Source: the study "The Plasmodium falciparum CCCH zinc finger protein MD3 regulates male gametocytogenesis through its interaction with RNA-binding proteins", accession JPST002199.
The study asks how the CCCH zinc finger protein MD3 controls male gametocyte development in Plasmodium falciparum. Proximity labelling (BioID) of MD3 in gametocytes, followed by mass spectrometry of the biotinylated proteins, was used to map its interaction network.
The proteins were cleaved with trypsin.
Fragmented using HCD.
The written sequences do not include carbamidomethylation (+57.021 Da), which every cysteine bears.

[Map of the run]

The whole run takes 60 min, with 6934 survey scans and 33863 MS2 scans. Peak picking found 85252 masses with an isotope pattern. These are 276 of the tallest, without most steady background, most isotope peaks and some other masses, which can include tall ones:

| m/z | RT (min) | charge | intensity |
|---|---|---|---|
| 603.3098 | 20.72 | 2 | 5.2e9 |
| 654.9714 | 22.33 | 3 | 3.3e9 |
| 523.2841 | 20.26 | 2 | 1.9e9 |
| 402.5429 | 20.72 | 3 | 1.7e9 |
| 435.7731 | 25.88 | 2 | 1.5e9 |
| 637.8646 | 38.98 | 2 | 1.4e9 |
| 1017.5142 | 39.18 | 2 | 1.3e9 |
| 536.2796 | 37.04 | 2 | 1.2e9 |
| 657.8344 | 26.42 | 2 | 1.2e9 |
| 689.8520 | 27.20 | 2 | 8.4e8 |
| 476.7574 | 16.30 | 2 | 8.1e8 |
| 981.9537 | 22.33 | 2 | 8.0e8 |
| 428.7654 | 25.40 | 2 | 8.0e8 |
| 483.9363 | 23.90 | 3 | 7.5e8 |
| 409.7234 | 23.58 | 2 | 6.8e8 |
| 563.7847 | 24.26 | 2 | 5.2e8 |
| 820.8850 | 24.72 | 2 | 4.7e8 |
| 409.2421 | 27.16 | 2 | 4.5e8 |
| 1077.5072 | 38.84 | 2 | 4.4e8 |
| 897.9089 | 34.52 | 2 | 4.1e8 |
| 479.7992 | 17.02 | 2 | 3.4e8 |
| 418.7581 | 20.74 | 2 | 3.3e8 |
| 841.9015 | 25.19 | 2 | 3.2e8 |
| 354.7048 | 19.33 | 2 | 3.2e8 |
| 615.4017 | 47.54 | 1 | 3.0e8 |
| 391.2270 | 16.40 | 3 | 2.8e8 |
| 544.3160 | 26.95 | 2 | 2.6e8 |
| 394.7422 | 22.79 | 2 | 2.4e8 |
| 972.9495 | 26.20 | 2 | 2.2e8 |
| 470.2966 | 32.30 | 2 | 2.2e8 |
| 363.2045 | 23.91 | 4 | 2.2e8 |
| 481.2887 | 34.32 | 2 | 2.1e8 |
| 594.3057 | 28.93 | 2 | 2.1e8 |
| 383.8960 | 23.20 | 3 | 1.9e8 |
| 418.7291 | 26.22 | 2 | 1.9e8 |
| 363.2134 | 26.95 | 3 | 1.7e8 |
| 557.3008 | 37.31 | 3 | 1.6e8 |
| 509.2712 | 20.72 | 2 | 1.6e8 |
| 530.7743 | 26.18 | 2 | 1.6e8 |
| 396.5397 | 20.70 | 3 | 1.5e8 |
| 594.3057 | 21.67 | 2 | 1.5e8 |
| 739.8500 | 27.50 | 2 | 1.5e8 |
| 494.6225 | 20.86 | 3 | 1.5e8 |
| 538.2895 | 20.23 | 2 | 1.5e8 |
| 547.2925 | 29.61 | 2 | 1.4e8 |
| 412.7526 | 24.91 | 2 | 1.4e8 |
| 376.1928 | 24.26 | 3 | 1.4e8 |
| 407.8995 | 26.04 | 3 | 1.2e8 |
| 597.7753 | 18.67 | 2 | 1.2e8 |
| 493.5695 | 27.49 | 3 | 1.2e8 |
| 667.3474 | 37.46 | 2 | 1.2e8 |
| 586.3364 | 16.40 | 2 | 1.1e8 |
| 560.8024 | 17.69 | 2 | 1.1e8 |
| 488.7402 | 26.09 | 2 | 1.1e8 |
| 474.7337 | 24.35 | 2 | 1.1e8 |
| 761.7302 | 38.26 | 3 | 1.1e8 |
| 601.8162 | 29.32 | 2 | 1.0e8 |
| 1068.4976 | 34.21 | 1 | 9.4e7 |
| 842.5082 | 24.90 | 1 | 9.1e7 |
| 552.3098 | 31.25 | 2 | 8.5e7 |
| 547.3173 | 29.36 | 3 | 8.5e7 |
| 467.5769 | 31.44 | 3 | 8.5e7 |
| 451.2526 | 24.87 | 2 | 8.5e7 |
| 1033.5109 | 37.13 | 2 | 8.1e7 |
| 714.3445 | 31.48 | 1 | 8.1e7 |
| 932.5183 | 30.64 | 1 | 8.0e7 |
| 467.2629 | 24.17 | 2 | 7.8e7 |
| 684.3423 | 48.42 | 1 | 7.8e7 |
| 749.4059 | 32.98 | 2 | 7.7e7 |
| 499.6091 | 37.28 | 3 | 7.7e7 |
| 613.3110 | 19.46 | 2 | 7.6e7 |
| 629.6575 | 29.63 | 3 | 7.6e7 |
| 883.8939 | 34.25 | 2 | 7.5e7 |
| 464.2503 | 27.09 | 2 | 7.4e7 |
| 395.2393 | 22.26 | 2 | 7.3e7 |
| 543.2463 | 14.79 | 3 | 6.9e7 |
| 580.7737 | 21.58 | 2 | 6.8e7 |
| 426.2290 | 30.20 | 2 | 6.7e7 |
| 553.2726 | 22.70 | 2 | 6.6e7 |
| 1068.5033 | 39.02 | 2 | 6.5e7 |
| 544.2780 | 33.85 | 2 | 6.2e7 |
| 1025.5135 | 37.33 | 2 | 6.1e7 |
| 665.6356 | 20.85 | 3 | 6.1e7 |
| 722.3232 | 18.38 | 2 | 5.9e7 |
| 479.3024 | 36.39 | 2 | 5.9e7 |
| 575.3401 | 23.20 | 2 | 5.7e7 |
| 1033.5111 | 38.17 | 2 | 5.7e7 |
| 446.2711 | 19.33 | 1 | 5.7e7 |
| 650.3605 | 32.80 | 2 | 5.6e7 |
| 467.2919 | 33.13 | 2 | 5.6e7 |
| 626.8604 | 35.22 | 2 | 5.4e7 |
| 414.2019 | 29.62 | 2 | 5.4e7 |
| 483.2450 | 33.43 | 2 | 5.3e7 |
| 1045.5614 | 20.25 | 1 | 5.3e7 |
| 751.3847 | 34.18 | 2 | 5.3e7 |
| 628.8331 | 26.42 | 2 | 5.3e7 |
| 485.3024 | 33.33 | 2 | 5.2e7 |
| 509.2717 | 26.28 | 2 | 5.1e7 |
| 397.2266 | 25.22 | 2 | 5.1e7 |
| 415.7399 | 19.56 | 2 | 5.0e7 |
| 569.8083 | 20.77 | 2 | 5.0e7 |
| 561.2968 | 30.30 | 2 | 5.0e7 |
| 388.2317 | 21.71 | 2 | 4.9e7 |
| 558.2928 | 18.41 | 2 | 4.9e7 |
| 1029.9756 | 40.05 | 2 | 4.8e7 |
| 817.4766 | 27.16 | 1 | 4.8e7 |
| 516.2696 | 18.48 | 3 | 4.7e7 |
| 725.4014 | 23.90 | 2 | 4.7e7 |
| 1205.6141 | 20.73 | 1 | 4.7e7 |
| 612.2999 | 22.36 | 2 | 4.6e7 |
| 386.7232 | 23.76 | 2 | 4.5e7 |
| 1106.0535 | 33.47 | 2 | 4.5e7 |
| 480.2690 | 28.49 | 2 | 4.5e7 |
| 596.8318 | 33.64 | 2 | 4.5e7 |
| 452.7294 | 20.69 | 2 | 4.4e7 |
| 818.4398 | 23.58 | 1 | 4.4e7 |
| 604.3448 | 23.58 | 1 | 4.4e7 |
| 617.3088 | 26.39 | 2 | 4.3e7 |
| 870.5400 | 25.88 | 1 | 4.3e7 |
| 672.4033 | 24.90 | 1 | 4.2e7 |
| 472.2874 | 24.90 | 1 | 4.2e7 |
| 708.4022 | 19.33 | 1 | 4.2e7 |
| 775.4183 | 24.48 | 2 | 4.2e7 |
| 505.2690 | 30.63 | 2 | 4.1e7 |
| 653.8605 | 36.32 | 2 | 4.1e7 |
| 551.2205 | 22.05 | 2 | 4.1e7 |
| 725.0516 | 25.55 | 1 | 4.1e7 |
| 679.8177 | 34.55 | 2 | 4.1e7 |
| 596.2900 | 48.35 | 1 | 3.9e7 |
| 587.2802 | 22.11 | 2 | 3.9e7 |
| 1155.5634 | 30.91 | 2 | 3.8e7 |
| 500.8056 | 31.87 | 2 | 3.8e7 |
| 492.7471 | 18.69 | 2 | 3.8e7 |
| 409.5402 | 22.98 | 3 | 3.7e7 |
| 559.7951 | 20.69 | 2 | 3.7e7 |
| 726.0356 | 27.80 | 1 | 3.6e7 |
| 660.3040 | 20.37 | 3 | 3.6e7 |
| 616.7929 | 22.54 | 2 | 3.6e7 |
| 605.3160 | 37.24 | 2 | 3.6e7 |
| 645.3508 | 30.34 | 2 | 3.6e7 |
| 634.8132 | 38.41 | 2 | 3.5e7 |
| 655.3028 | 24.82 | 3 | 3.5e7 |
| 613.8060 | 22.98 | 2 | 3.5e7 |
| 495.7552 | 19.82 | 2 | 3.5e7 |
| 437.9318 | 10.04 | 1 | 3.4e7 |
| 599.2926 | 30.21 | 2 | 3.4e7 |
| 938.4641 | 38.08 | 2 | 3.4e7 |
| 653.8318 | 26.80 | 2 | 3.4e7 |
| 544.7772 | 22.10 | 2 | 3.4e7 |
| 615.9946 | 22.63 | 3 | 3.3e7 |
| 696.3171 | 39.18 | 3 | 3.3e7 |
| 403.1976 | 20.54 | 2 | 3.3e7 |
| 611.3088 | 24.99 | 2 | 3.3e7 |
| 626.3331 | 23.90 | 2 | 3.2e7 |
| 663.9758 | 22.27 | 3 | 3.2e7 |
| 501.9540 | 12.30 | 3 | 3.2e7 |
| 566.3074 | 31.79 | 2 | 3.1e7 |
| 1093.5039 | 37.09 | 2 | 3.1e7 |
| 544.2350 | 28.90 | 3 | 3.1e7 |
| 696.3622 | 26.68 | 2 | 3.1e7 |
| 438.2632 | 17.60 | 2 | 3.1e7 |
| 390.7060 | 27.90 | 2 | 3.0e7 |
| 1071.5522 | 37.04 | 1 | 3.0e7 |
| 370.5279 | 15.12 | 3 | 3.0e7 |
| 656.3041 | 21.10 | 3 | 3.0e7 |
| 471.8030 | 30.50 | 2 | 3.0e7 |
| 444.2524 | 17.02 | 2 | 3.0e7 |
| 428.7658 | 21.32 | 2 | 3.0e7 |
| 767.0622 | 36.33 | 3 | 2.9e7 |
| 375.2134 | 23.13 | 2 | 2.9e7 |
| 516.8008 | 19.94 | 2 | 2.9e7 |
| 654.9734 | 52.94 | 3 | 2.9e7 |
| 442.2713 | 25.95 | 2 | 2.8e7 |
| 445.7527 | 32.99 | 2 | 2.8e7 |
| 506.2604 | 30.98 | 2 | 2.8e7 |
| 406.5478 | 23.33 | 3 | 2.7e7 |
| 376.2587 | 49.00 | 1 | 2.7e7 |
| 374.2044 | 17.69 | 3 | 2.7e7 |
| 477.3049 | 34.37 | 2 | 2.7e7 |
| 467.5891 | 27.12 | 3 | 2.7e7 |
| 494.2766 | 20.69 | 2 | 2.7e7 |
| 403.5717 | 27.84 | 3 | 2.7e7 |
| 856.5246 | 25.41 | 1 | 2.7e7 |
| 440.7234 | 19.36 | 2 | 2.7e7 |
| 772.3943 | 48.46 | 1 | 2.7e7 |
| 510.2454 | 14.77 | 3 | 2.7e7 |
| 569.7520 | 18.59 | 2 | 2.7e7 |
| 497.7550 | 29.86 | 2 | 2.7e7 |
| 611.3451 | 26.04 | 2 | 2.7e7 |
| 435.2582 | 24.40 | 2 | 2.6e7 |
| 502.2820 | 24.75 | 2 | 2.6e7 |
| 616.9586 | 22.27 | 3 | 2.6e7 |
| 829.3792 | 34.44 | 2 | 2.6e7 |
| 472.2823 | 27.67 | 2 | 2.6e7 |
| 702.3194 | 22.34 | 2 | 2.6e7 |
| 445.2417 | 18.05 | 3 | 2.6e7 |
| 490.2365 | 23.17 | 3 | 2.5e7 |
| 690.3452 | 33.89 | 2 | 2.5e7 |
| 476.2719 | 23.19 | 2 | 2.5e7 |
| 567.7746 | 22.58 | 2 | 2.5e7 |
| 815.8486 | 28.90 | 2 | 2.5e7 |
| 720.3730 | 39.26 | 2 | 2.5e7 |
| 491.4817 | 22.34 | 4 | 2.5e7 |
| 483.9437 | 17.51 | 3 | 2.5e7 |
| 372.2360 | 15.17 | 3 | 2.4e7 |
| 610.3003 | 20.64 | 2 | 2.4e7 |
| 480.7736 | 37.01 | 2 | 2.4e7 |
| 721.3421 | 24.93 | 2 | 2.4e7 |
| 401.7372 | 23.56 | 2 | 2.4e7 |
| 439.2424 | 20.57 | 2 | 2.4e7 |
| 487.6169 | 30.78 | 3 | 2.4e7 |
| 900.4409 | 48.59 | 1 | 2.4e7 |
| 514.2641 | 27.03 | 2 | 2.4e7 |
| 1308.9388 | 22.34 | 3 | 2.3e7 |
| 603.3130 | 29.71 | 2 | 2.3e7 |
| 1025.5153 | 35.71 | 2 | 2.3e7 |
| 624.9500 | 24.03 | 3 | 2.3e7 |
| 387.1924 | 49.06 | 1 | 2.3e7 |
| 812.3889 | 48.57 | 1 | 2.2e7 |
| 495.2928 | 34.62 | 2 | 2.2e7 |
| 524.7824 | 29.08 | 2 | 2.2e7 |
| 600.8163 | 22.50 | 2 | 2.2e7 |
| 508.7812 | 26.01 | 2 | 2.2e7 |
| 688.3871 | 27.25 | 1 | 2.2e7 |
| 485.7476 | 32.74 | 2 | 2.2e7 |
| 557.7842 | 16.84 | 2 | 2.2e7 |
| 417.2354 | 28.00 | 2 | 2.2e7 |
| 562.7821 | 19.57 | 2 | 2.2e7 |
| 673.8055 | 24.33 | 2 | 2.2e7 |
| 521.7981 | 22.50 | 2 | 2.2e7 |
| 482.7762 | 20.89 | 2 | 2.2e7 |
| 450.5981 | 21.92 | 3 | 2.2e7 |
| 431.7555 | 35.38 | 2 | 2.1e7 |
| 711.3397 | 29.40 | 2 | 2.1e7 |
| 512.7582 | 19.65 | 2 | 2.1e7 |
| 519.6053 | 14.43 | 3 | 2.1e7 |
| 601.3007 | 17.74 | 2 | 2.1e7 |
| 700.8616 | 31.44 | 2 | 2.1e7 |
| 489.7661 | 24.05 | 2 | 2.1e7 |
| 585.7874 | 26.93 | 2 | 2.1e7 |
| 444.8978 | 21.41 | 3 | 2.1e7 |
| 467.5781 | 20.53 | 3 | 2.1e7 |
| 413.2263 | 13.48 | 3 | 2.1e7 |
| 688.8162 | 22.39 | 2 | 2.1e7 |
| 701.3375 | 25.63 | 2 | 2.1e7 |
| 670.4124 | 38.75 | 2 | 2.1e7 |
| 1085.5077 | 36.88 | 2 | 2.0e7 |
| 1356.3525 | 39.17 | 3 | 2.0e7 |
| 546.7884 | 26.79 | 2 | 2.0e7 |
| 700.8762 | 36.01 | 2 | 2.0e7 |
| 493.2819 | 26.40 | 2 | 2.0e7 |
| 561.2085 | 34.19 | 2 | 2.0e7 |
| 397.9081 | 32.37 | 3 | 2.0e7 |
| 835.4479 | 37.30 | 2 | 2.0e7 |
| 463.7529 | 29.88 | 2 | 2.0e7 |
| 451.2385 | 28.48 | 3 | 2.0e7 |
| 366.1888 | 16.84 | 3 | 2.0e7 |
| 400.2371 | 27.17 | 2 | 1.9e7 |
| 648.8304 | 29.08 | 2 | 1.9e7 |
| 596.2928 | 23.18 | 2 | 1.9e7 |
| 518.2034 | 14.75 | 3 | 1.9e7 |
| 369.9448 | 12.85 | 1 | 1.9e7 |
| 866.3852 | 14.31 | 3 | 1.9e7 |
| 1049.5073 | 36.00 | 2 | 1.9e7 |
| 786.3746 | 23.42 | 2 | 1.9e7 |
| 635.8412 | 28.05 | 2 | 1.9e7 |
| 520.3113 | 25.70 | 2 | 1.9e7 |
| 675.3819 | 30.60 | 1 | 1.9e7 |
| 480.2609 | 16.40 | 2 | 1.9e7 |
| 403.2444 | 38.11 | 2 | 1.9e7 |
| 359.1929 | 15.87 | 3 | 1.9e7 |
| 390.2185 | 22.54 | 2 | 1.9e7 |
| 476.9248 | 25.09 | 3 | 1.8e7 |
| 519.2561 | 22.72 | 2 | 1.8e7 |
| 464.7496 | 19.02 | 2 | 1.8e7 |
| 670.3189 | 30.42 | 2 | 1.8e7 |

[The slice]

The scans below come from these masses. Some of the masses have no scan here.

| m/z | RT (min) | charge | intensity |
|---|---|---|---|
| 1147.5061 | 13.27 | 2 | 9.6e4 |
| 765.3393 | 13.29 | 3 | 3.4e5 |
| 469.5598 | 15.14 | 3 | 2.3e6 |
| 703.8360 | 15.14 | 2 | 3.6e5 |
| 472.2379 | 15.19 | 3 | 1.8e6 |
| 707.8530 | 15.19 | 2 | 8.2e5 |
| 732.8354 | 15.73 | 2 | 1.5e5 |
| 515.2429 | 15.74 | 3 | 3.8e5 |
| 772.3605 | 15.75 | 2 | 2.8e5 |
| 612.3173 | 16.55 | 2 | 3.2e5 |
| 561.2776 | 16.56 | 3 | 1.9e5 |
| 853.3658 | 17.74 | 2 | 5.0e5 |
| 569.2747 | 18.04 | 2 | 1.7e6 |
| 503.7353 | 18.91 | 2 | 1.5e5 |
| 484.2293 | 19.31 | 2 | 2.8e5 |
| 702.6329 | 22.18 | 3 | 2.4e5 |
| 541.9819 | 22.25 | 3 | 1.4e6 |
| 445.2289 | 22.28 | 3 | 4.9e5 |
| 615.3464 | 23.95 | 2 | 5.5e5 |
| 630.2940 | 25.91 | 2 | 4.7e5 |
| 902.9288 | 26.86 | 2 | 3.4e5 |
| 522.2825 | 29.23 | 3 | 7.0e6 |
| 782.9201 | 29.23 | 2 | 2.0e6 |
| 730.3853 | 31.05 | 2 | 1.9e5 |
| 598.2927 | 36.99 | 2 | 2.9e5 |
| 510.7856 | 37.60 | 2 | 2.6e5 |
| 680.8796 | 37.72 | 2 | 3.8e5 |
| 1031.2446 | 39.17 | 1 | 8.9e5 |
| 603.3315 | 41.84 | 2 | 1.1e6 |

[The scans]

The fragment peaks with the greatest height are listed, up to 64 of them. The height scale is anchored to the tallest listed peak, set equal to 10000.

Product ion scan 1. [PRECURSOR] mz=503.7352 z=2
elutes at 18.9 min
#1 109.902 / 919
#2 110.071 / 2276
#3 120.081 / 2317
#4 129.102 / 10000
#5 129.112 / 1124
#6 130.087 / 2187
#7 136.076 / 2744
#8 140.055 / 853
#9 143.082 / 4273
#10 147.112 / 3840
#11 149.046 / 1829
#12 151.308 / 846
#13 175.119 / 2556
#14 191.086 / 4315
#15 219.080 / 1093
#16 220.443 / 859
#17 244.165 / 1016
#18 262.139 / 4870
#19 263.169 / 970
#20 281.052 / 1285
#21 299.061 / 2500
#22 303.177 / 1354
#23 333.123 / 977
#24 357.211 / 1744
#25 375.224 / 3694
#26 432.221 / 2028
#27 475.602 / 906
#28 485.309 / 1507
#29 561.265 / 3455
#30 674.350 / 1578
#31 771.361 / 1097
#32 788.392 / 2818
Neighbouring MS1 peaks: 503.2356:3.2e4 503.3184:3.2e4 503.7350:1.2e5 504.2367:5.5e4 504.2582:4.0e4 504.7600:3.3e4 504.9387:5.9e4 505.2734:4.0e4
Peak assignments: y1 (175.12) | y3 (303.18) | y4 (432.22) | y5 (561.27) | y6 (674.35) | y7 (788.39) | b2 (219.08) | b3 (333.12) | y7-17 (771.36) | a2 (191.09) | R immonium (129.11)
Peptide matches: {"SMNIEEGAR": "high, 99%"}

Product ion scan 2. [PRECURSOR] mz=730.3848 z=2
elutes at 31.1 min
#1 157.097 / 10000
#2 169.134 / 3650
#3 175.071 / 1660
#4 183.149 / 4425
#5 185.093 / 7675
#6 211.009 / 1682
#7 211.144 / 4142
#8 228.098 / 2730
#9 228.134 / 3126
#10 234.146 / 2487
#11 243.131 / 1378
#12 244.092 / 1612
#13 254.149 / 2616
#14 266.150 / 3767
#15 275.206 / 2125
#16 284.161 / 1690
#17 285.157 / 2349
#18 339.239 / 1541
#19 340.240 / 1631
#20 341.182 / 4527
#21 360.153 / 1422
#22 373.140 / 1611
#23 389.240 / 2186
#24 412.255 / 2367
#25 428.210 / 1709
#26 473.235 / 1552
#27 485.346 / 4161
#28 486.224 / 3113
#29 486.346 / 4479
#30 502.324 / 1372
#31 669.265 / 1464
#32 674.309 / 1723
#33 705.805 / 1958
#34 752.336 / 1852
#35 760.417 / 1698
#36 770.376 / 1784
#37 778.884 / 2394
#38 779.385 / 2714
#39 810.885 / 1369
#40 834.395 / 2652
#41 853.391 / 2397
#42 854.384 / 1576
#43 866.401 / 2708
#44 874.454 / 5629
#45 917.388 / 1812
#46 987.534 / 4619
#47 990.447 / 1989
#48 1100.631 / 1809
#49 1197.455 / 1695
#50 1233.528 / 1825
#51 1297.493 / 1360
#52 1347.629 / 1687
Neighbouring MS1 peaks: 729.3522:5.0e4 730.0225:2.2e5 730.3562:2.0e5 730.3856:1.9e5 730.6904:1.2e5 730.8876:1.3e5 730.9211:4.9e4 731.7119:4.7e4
Peak assignments: y3 (389.24) | y4 (502.32) | y6 (760.42) | y7 (874.45) | y8 (987.53) | y9 (1100.63) | b2 (175.07) | b4 (360.15) | b5 (473.24) | b3-18 (228.10)
Peptide matches: {"SSANLINEEIIEK": "high, 99%"}

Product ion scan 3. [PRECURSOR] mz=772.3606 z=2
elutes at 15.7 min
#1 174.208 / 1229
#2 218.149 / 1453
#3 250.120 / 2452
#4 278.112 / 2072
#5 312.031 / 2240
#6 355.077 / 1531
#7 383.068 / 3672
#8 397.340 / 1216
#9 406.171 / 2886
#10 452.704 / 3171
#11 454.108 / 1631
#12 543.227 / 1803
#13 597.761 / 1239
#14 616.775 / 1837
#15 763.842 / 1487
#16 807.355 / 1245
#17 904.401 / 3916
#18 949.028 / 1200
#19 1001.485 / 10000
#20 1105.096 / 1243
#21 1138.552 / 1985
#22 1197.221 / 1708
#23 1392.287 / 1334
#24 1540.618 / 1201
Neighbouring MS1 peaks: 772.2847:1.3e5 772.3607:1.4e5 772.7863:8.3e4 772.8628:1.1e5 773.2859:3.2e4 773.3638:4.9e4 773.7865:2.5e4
Peak assignments: y9 (1001.49) | y10 (1138.55) | b2 (278.11) | b3 (406.17) | b4 (543.23) | b10-17(2+) (597.76) | a2 (250.12) | precursor-17(2+) (763.84)
Peptide matches: {"NYQHPENINTGEK": "fairly high, 90%"}

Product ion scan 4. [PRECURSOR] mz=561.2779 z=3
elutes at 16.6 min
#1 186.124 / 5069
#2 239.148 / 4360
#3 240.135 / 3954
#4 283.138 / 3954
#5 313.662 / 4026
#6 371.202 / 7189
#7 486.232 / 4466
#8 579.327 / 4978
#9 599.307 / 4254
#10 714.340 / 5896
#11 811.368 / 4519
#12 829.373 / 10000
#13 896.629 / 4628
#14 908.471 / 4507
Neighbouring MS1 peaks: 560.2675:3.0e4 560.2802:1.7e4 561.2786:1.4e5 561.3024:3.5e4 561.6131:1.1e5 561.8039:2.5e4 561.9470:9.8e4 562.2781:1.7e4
Peak assignments: y3 (371.20) | y4 (486.23) | y5 (599.31) | y6 (714.34) | y7 (829.37) | b6(2+) (313.66) | y7-18 (811.37) | b2-18 (239.15) | b2-17 (240.14) | int. PAN (283.14)
Peptide matches: {"KQPANSNLDDIDSHK": "fairly high, 90%"}

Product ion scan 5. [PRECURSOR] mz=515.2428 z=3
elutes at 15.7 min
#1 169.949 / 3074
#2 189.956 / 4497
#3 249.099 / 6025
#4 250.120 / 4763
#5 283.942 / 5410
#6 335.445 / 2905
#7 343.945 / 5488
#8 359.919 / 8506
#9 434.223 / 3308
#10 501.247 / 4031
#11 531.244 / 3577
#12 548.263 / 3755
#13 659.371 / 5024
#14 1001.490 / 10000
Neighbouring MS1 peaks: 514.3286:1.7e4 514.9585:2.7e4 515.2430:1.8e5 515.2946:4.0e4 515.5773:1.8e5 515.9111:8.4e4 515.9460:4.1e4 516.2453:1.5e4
Peak assignments: y4 (434.22) | y5 (548.26) | y9 (1001.49) | y9(2+) (501.25) | y5-17 (531.24) | a2 (250.12)
Peptide matches: {"NYQHPENINTGEK": "fairly high, 90%"}

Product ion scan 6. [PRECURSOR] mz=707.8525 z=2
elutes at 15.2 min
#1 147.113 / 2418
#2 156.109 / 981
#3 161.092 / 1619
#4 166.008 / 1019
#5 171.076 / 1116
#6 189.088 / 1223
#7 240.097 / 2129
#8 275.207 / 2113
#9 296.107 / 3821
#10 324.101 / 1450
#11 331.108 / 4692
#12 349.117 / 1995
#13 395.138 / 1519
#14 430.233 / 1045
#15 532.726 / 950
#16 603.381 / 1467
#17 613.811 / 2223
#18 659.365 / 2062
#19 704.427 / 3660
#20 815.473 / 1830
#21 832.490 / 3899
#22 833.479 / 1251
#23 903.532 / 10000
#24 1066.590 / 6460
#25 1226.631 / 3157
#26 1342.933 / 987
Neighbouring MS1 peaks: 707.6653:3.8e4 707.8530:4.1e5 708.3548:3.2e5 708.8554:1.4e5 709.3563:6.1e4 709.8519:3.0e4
Peak assignments: y1 (147.11) | y2 (275.21) | y5 (603.38) | y6 (704.43) | y7 (832.49) | y8 (903.53) | y9 (1066.59) | y10 (1226.63) | y10(2+) (613.81) | b2 (189.09) | b3 (349.12) | y7-17 (815.47) | b2-18 (171.08) | b3-18 (331.11) | a2 (161.09) | int. CY-28 (296.11) | int. CY (324.10) | int. CYA (395.14)
Peptide matches: {"STCYAQTSQIKK": "high, 99%"}

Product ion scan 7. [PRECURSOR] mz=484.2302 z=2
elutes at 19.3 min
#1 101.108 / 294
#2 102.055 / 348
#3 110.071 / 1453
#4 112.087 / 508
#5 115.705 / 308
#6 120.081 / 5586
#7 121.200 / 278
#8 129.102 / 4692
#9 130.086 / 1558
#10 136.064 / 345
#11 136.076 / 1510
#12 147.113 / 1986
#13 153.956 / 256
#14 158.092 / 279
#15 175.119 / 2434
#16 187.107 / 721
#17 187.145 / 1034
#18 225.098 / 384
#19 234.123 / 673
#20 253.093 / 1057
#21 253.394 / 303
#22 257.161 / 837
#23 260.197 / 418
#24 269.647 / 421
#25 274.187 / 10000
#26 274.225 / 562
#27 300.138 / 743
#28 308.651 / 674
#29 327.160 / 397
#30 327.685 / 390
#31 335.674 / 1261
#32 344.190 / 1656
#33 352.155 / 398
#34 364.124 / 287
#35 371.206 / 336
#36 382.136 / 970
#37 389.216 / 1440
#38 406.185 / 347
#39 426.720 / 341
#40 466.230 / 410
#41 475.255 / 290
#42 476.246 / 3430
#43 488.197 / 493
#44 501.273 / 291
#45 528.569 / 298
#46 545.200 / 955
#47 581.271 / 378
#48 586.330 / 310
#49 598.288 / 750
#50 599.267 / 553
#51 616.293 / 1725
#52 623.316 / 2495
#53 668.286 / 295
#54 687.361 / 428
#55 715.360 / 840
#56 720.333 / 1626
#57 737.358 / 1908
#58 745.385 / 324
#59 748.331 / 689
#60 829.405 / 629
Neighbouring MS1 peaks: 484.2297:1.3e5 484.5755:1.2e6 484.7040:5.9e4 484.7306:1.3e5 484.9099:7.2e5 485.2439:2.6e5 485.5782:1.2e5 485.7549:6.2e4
Peak assignments: y1 (147.11) | y2 (260.20) | y4 (586.33) | y5 (715.36) | y6(2+) (426.72) | b2 (253.09) | b3 (382.14) | b4 (545.20) | y1-18 (129.10) | y1-17 (130.09) | b3-18 (364.12) | a2 (225.10) | K immonium (101.11) | E immonium (102.06) | H immonium (110.07) | Y immonium (136.08)
Peptide matches: {"DHEYYLK": "high, 98%"}

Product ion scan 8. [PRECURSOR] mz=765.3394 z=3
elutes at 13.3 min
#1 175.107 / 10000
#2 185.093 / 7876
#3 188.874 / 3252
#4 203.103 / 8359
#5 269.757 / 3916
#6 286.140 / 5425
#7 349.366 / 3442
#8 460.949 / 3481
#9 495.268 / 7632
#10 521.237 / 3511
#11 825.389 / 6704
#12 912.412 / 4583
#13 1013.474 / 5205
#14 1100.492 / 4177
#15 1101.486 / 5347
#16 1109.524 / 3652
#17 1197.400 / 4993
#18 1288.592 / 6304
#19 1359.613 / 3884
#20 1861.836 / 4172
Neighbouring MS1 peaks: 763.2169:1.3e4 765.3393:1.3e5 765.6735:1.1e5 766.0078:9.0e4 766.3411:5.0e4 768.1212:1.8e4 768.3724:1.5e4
Peak assignments: y4 (495.27) | y7 (825.39) | y8 (912.41) | y9 (1013.47) | y10 (1100.49) | y12 (1288.59) | y13 (1359.61) | b2 (203.10) | b2-18 (185.09) | b3-18 (286.14) | a2 (175.11) | y10 isotope (1101.49)
Peptide matches: {"TTTTTNDAEASTSTSSENPNHK": "fairly high, 90%"}

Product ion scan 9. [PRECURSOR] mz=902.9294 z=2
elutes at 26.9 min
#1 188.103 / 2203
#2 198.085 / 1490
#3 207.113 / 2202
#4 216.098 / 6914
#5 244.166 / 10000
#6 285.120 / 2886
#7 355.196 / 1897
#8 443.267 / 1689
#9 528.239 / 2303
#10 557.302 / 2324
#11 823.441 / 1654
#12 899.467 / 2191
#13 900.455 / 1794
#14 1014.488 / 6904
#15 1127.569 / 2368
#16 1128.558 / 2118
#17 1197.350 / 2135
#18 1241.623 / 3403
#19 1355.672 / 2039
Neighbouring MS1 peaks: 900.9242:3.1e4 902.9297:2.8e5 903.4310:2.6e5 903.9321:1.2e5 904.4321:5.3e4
Peak assignments: y2 (244.17) | y4 (443.27) | y5 (557.30) | y8 (899.47) | y9 (1014.49) | y10 (1127.57) | y11 (1241.62) | y12 (1355.67) | b2 (216.10) | y3-17 (355.20) | b2-18 (198.09) | b3-18 (285.12) | a2 (188.10)
Peptide matches: {"NTSFNNLDNDINAQPK": "high, 99%"}

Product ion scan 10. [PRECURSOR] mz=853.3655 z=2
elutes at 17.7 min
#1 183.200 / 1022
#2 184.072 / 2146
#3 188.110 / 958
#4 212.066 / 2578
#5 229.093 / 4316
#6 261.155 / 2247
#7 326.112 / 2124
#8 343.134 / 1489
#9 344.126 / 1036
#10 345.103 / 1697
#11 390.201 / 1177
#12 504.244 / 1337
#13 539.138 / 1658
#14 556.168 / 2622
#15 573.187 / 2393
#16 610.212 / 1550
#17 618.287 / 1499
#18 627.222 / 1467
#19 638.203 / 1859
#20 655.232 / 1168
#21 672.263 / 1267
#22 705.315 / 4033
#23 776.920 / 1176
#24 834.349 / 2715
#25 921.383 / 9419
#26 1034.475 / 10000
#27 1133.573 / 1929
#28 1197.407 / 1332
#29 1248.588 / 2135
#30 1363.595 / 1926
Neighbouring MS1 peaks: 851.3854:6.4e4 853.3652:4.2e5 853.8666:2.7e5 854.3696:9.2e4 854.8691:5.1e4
Peak assignments: y2 (261.16) | y3 (390.20) | y4 (504.24) | y5 (618.29) | y6 (705.32) | y7 (834.35) | y8 (921.38) | y9 (1034.48) | y11 (1248.59) | y12 (1363.60) | b2 (229.09) | b3 (343.13) | b5 (573.19) | b6 (672.26) | b2-17 (212.07) | b3-17 (326.11) | b5-17 (556.17) | b6-17 (655.23) | int. NDD (345.10)
Peptide matches: {"NNNDDVLSESNNENK": "high, 99%"}

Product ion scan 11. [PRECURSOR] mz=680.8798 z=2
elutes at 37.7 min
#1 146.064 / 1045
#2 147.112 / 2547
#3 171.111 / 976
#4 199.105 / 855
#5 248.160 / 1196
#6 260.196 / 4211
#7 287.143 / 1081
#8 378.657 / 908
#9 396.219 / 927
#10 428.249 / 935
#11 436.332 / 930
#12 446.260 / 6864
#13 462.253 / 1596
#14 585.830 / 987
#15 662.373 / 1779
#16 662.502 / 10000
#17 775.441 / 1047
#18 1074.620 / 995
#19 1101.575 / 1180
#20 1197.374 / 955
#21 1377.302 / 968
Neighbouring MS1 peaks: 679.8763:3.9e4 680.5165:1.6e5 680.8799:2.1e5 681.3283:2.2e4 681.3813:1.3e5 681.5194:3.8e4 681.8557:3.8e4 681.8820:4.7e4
Peak assignments: y1 (147.11) | y2 (260.20) | y4 (462.25) | y6 (662.37) | y7 (775.44) | y10 (1074.62) | b2 (287.14) | b10 (1101.58) | y11-17(2+) (585.83) | a1 (146.06)
Peptide matches: {"(ac)-MLGNKLSISDLK": "high, 99%"}

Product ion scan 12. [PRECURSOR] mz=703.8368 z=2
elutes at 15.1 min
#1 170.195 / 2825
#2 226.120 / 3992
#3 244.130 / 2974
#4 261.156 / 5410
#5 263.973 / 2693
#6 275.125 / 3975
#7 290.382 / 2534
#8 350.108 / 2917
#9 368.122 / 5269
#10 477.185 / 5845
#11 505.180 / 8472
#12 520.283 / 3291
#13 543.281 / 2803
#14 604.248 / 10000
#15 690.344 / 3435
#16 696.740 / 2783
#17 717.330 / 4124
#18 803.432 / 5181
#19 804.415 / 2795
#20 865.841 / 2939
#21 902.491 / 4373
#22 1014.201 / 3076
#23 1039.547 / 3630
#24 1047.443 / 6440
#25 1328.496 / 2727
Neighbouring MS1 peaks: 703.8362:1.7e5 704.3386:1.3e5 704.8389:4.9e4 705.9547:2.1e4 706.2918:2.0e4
Peak assignments: y2 (261.16) | y6 (690.34) | y7 (803.43) | y8 (902.49) | y9 (1039.55) | y9(2+) (520.28) | b3 (368.12) | b4 (505.18) | b5 (604.25) | b6 (717.33) | b9 (1047.44) | y2-17 (244.13) | b3-18 (350.11) | a4 (477.19) | int. HH (275.13)
Peptide matches: {"DDHHVISNEVNK": "high, 99%"}

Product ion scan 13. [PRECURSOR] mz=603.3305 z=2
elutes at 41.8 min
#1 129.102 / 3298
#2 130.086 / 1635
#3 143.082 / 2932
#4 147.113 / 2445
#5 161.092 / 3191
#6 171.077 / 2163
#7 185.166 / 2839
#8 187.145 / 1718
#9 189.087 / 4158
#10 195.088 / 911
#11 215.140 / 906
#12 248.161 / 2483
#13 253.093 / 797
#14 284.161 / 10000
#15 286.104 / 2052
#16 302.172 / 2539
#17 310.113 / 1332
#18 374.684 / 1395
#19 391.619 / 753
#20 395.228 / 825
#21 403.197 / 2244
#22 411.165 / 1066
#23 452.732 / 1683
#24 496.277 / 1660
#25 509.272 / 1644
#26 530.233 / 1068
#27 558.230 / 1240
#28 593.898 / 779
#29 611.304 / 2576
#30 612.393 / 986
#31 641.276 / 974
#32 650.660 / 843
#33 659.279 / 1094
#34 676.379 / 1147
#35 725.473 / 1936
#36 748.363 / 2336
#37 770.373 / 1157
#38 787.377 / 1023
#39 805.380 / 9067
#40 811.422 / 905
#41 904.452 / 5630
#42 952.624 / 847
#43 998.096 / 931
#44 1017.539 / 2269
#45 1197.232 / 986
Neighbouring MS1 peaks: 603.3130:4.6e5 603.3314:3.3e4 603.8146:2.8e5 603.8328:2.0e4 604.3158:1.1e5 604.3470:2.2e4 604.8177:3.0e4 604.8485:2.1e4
Peak assignments: nothing assigned
Peptide matches: no confident match
Some peaks fit a peptide that may have been co-isolated: STLVGHDTFTK, charge 2, m/z 603.31; its peaks: y1 (147.11) | b2 (189.09) | y2 (248.16) | b3 (302.17) | y3 (395.23) | y4 (496.28) | y5 (611.30) | y6 (748.36) | y7 (805.38) | y8 (904.45) | y9 (1017.54)

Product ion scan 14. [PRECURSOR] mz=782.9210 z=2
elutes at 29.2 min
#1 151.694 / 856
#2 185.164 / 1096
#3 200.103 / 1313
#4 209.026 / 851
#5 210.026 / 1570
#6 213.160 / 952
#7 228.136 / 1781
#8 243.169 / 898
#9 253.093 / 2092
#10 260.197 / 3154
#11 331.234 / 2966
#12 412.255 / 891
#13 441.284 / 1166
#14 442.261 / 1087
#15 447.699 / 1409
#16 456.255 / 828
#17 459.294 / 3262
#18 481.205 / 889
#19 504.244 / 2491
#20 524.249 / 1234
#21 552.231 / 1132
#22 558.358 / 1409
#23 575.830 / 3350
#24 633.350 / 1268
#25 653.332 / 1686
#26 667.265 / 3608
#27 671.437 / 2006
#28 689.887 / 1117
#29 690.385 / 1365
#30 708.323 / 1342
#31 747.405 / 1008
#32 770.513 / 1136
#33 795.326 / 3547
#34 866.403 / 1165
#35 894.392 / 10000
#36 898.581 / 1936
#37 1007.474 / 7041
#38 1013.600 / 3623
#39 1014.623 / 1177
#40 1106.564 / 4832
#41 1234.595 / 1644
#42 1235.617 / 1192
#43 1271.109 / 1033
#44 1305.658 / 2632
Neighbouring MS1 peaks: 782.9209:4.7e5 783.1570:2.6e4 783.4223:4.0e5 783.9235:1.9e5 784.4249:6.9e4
Peak assignments: y2 (260.20) | y3 (331.23) | y4 (459.29) | y5 (558.36) | y6 (671.44) | y7 (770.51) | y8 (898.58) | y9 (1013.60) | y10(2+) (575.83) | y11(2+) (633.35) | y12(2+) (689.89) | y13(2+) (747.41) | b5 (552.23) | b6 (667.27) | b7 (795.33) | b8 (894.39) | b8(2+) (447.70) | b9 (1007.47) | b9(2+) (504.24) | b10 (1106.56) | b11 (1234.60) | b12 (1305.66) | b12(2+) (653.33) | y2-17 (243.17) | y4-17 (442.26) | y8-17(2+) (441.28) | a5 (524.25) | a8 (866.40) | int. VL-28 (185.16) | int. QA (200.10) | int. VL (213.16) | int. QV (228.14) | int. DH (253.09) | int. LVQA (412.26) | int. DIDH (481.21) | y12(2+) isotope (690.39)
Peptide matches: {"ADIDHDQVLVQAIK": "high, 99%"}

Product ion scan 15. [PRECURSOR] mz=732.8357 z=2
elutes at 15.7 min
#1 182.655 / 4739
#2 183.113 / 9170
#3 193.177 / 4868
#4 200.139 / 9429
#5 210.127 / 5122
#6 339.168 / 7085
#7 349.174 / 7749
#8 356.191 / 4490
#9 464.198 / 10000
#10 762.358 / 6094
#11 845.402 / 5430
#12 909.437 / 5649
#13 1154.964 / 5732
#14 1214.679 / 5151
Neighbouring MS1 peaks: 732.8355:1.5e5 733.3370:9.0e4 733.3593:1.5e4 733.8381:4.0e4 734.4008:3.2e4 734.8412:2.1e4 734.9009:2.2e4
Peak assignments: y3 (349.17) | y4 (464.20) | y7 (762.36) | b3 (356.19) | y8-64 (845.40) | b2-18 (210.13) | b3-17 (339.17) | a2 (200.14)
Peptide matches: {"QVQAEM(ox)GQIDSDK": "fairly high, 90%"}

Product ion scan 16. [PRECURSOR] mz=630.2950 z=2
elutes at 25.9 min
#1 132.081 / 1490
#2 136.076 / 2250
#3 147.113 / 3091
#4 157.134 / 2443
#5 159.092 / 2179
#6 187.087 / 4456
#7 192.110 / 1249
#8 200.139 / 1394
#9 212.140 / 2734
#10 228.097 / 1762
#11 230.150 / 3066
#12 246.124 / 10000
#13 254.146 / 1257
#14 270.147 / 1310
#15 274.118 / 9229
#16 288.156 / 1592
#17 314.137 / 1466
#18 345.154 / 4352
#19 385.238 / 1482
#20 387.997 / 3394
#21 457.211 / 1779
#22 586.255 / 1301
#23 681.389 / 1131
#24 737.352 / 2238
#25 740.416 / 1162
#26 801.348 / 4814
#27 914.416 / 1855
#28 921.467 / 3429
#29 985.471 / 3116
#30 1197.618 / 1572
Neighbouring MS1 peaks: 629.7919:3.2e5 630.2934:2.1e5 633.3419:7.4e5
Peak assignments: y1 (147.11) | y3 (457.21) | y4 (586.26) | y6 (801.35) | y7 (914.42) | y8 (985.47) | b2 (274.12) | b3 (345.15) | y6-64 (737.35) | y8-64 (921.47) | a2 (246.12) | Y immonium (136.08) | W immonium (159.09)
Peptide matches: {"SWAISQEM(ox)YK isolated at M+1": "high, 99%"}

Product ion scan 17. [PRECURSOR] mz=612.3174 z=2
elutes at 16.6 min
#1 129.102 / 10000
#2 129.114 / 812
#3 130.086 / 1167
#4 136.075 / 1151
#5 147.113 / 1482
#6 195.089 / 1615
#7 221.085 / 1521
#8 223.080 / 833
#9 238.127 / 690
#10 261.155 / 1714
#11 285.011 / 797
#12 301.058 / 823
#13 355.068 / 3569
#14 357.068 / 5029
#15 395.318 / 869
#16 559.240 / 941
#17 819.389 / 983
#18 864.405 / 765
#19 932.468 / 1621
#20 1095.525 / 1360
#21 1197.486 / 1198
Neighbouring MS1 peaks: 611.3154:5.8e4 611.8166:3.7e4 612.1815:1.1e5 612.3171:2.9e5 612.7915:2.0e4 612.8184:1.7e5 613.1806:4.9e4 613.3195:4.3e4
Peak assignments: y1 (147.11) | y2 (261.16) | y7 (819.39) | y8 (932.47) | y9 (1095.53) | b7 (864.41) | y1-18 (129.10) | y1-17 (130.09) | Y immonium (136.08)
Peptide matches: {"KYIDTQDVNK": "high, 99%"}

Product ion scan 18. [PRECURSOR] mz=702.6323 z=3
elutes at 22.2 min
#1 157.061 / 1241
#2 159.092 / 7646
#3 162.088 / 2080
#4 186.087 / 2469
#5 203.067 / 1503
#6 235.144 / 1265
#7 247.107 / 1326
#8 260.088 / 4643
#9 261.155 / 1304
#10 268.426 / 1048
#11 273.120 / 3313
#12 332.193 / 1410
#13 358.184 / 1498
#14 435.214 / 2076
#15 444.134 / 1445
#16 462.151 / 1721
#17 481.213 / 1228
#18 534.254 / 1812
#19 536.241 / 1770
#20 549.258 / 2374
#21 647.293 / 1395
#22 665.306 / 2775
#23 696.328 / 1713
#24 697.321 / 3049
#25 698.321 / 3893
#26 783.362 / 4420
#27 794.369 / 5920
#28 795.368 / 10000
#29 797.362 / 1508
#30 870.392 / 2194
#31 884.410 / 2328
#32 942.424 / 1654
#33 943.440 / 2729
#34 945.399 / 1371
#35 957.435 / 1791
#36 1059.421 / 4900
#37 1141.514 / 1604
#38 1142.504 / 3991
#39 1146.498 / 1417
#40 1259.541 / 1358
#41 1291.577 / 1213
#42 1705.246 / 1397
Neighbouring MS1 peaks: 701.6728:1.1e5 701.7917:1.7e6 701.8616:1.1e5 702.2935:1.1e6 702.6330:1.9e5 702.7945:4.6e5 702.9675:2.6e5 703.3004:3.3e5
Peak assignments: y4 (435.21) | y5 (549.26) | y6 (696.33) | y7 (783.36) | y8 (884.41) | b3 (358.18) | b6 (698.32) | b9 (1059.42) | y11-18 (1259.54)
Peptide matches: {"SNRPNEMDDYTSFNNSSK": "fairly high, 90%"}
Probable second peptide in the scan: SGDSDFPYSDANK, charge 2, m/z 701.79; its peaks: b3 (260.09) | y2 (261.16) | y3 (332.19) | y5 (534.25) | y7 (794.37)

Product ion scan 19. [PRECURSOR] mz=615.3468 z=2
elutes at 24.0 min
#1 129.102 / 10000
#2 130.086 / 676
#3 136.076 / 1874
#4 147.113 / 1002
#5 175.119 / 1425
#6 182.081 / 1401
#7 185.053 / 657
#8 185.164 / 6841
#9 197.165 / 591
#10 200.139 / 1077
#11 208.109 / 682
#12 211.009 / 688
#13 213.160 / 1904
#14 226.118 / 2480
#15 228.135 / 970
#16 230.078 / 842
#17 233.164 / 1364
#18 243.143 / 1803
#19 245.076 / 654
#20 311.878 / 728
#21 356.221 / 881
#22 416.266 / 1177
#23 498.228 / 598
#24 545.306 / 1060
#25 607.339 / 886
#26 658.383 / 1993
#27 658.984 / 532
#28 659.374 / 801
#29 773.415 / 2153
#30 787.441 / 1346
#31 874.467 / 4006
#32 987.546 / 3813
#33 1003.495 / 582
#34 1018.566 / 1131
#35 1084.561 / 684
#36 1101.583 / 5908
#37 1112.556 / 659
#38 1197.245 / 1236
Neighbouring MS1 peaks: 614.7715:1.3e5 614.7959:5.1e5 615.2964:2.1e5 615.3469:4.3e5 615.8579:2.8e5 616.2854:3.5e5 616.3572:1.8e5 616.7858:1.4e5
Peak assignments: y1 (175.12) | y3 (416.27) | y4 (545.31) | y5 (658.38) | y6 (773.42) | y7 (874.47) | y8 (987.55) | y9 (1101.58) | b2 (243.14) | y9-17 (1084.56) | b2-17 (226.12) | int. IEI (356.22)
Peptide matches: {"KNLTDIEIQR": "high, 99%"}

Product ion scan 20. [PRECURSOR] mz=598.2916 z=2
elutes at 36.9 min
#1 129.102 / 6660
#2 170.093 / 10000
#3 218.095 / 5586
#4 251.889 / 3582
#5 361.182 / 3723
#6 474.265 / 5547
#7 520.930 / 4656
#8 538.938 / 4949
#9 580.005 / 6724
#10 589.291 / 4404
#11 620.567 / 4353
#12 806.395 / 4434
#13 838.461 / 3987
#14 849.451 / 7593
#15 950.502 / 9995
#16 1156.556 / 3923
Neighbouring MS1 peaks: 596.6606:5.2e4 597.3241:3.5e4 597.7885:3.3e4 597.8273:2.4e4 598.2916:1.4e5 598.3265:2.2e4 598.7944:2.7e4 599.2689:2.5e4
Peak assignments: y3 (361.18) | y4 (474.27) | y5 (589.29) | y7 (849.45) | y8 (950.50) | a2 (218.10)
Peptide matches: {"NMTFLDLGER": "high, 99%"}

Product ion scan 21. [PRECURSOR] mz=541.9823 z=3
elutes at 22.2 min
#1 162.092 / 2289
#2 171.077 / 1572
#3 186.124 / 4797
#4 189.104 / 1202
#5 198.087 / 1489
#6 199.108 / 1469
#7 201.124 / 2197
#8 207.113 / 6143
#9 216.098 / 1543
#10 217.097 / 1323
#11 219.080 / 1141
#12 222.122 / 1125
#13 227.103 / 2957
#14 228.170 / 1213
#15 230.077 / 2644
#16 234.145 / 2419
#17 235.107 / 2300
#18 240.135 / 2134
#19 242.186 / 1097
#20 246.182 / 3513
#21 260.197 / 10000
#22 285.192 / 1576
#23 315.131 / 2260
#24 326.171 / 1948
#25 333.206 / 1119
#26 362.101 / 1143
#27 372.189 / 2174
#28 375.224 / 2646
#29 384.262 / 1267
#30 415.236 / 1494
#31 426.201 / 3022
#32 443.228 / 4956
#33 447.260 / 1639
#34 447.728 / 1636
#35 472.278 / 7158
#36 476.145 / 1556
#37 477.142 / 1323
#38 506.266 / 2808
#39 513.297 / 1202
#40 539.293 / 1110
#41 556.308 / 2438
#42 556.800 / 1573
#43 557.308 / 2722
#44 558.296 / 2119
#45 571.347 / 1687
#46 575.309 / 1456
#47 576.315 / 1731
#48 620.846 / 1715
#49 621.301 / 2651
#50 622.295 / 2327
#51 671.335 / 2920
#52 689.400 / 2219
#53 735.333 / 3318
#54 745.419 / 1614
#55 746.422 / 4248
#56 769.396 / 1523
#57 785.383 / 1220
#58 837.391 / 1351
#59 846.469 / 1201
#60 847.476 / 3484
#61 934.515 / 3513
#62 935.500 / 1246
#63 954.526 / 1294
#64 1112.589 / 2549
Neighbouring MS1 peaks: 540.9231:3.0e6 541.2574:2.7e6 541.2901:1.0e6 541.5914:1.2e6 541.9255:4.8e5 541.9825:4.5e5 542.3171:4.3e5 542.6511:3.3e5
Peak assignments: y2 (246.18) | y3 (375.22) | y4 (472.28) | y5 (571.35) | y10 (1112.59) | y10(2+) (556.80) | y11(2+) (620.85) | b2 (186.12) | b3 (285.19) | b4 (384.26) | b9 (954.53) | y2-18 (228.17) | int. VPE (326.17)
Peptide matches: {"GKVVKPDETVVPEVK": "high, 99%"}

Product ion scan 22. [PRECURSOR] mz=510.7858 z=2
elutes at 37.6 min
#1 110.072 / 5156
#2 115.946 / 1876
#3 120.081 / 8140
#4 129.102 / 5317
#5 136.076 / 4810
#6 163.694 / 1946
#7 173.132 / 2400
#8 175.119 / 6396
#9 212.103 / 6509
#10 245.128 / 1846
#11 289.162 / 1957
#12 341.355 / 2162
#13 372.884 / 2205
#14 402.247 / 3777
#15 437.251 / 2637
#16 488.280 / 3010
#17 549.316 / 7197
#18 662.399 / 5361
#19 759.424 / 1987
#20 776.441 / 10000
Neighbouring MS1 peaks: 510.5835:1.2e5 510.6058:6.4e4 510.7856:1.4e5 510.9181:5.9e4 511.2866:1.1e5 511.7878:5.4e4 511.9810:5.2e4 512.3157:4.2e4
Peak assignments: y1 (175.12) | y2 (289.16) | y3 (402.25) | y4 (549.32) | y5 (662.40) | y6 (776.44) | y7(2+) (437.25) | b2 (245.13) | int. PN (212.10) | F immonium (120.08)
Peptide matches: {"FPNLFINR": "high, 99%"}

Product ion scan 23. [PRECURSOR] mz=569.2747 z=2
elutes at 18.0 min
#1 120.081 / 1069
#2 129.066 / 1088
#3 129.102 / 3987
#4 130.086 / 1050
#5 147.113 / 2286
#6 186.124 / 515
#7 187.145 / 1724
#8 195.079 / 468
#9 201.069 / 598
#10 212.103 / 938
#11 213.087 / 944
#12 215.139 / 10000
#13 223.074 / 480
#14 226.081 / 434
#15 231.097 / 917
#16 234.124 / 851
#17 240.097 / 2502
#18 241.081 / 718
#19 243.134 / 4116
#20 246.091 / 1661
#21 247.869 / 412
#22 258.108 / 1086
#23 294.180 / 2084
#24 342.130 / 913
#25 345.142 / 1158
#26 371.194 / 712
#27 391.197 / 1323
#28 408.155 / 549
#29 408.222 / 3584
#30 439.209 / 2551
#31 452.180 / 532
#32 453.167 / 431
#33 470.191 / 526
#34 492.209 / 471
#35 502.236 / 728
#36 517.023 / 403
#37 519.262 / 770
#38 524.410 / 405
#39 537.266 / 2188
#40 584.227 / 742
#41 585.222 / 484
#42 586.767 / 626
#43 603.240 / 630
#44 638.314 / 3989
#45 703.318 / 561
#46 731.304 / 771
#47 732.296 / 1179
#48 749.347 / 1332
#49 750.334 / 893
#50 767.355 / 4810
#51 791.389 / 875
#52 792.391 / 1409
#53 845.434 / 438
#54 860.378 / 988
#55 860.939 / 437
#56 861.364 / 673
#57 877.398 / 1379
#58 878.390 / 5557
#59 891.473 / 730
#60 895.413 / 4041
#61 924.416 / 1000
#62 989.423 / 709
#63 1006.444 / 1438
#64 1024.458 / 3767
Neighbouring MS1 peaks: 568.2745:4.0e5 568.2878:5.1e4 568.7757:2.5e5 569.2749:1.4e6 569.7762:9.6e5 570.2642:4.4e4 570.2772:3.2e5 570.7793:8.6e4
Peak assignments: y1 (147.11) | y2 (294.18) | y3 (408.22) | y4 (537.27) | y5 (638.31) | y6 (767.36) | y7 (895.41) | y8 (1024.46) | b2 (243.13) | b3 (371.19) | y1-18 (129.10) | y1-17 (130.09) | y3-17 (391.20) | y4-18 (519.26) | y6-18 (749.35) | y6-17 (750.33) | y7-18 (877.40) | y7-17 (878.39) | y7-18(2+) (439.21) | y8-18 (1006.44) | a2 (215.14) | int. ET-18 (213.09) | int. ET (231.10) | int. EQ-18 (240.10) | int. EQ (258.11) | int. TEN (345.14) | int. TENF (492.21) | F immonium (120.08)
Peptide matches: {"IEQETENFK": "high, 99%"}

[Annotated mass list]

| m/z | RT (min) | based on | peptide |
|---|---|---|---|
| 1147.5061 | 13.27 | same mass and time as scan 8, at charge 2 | TTTTTNDAEASTSTSSENPNHK |
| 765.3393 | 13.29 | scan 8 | TTTTTNDAEASTSTSSENPNHK |
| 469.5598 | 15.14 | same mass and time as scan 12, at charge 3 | DDHHVISNEVNK |
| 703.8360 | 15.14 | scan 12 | DDHHVISNEVNK |
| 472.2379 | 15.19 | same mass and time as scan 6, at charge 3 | STCYAQTSQIKK |
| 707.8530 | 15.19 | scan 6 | STCYAQTSQIKK |
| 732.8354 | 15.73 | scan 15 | QVQAEM(ox)GQIDSDK |
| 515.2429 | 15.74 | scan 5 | NYQHPENINTGEK |
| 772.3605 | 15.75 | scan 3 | NYQHPENINTGEK |
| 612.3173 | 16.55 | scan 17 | KYIDTQDVNK |
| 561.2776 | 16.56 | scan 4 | KQPANSNLDDIDSHK |
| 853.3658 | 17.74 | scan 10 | NNNDDVLSESNNENK |
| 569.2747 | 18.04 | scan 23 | IEQETENFK |
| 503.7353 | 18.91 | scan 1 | SMNIEEGAR |
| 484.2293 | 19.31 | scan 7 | DHEYYLK |
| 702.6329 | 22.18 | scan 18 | SNRPNEMDDYTSFNNSSK |
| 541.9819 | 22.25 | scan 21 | GKVVKPDETVVPEVK |
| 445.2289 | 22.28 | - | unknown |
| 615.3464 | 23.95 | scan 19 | KNLTDIEIQR |
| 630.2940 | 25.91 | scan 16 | SWAISQEM(ox)YK isolated at M+1 |
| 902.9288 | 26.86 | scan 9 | NTSFNNLDNDINAQPK |
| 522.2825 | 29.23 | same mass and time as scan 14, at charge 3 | ADIDHDQVLVQAIK |
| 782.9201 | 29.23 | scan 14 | ADIDHDQVLVQAIK |
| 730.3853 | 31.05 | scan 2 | SSANLINEEIIEK |
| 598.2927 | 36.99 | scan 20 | NMTFLDLGER |
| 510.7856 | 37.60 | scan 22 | FPNLFINR |
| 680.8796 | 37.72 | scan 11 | (ac)-MLGNKLSISDLK |
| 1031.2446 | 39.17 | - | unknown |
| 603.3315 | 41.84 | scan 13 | unknown |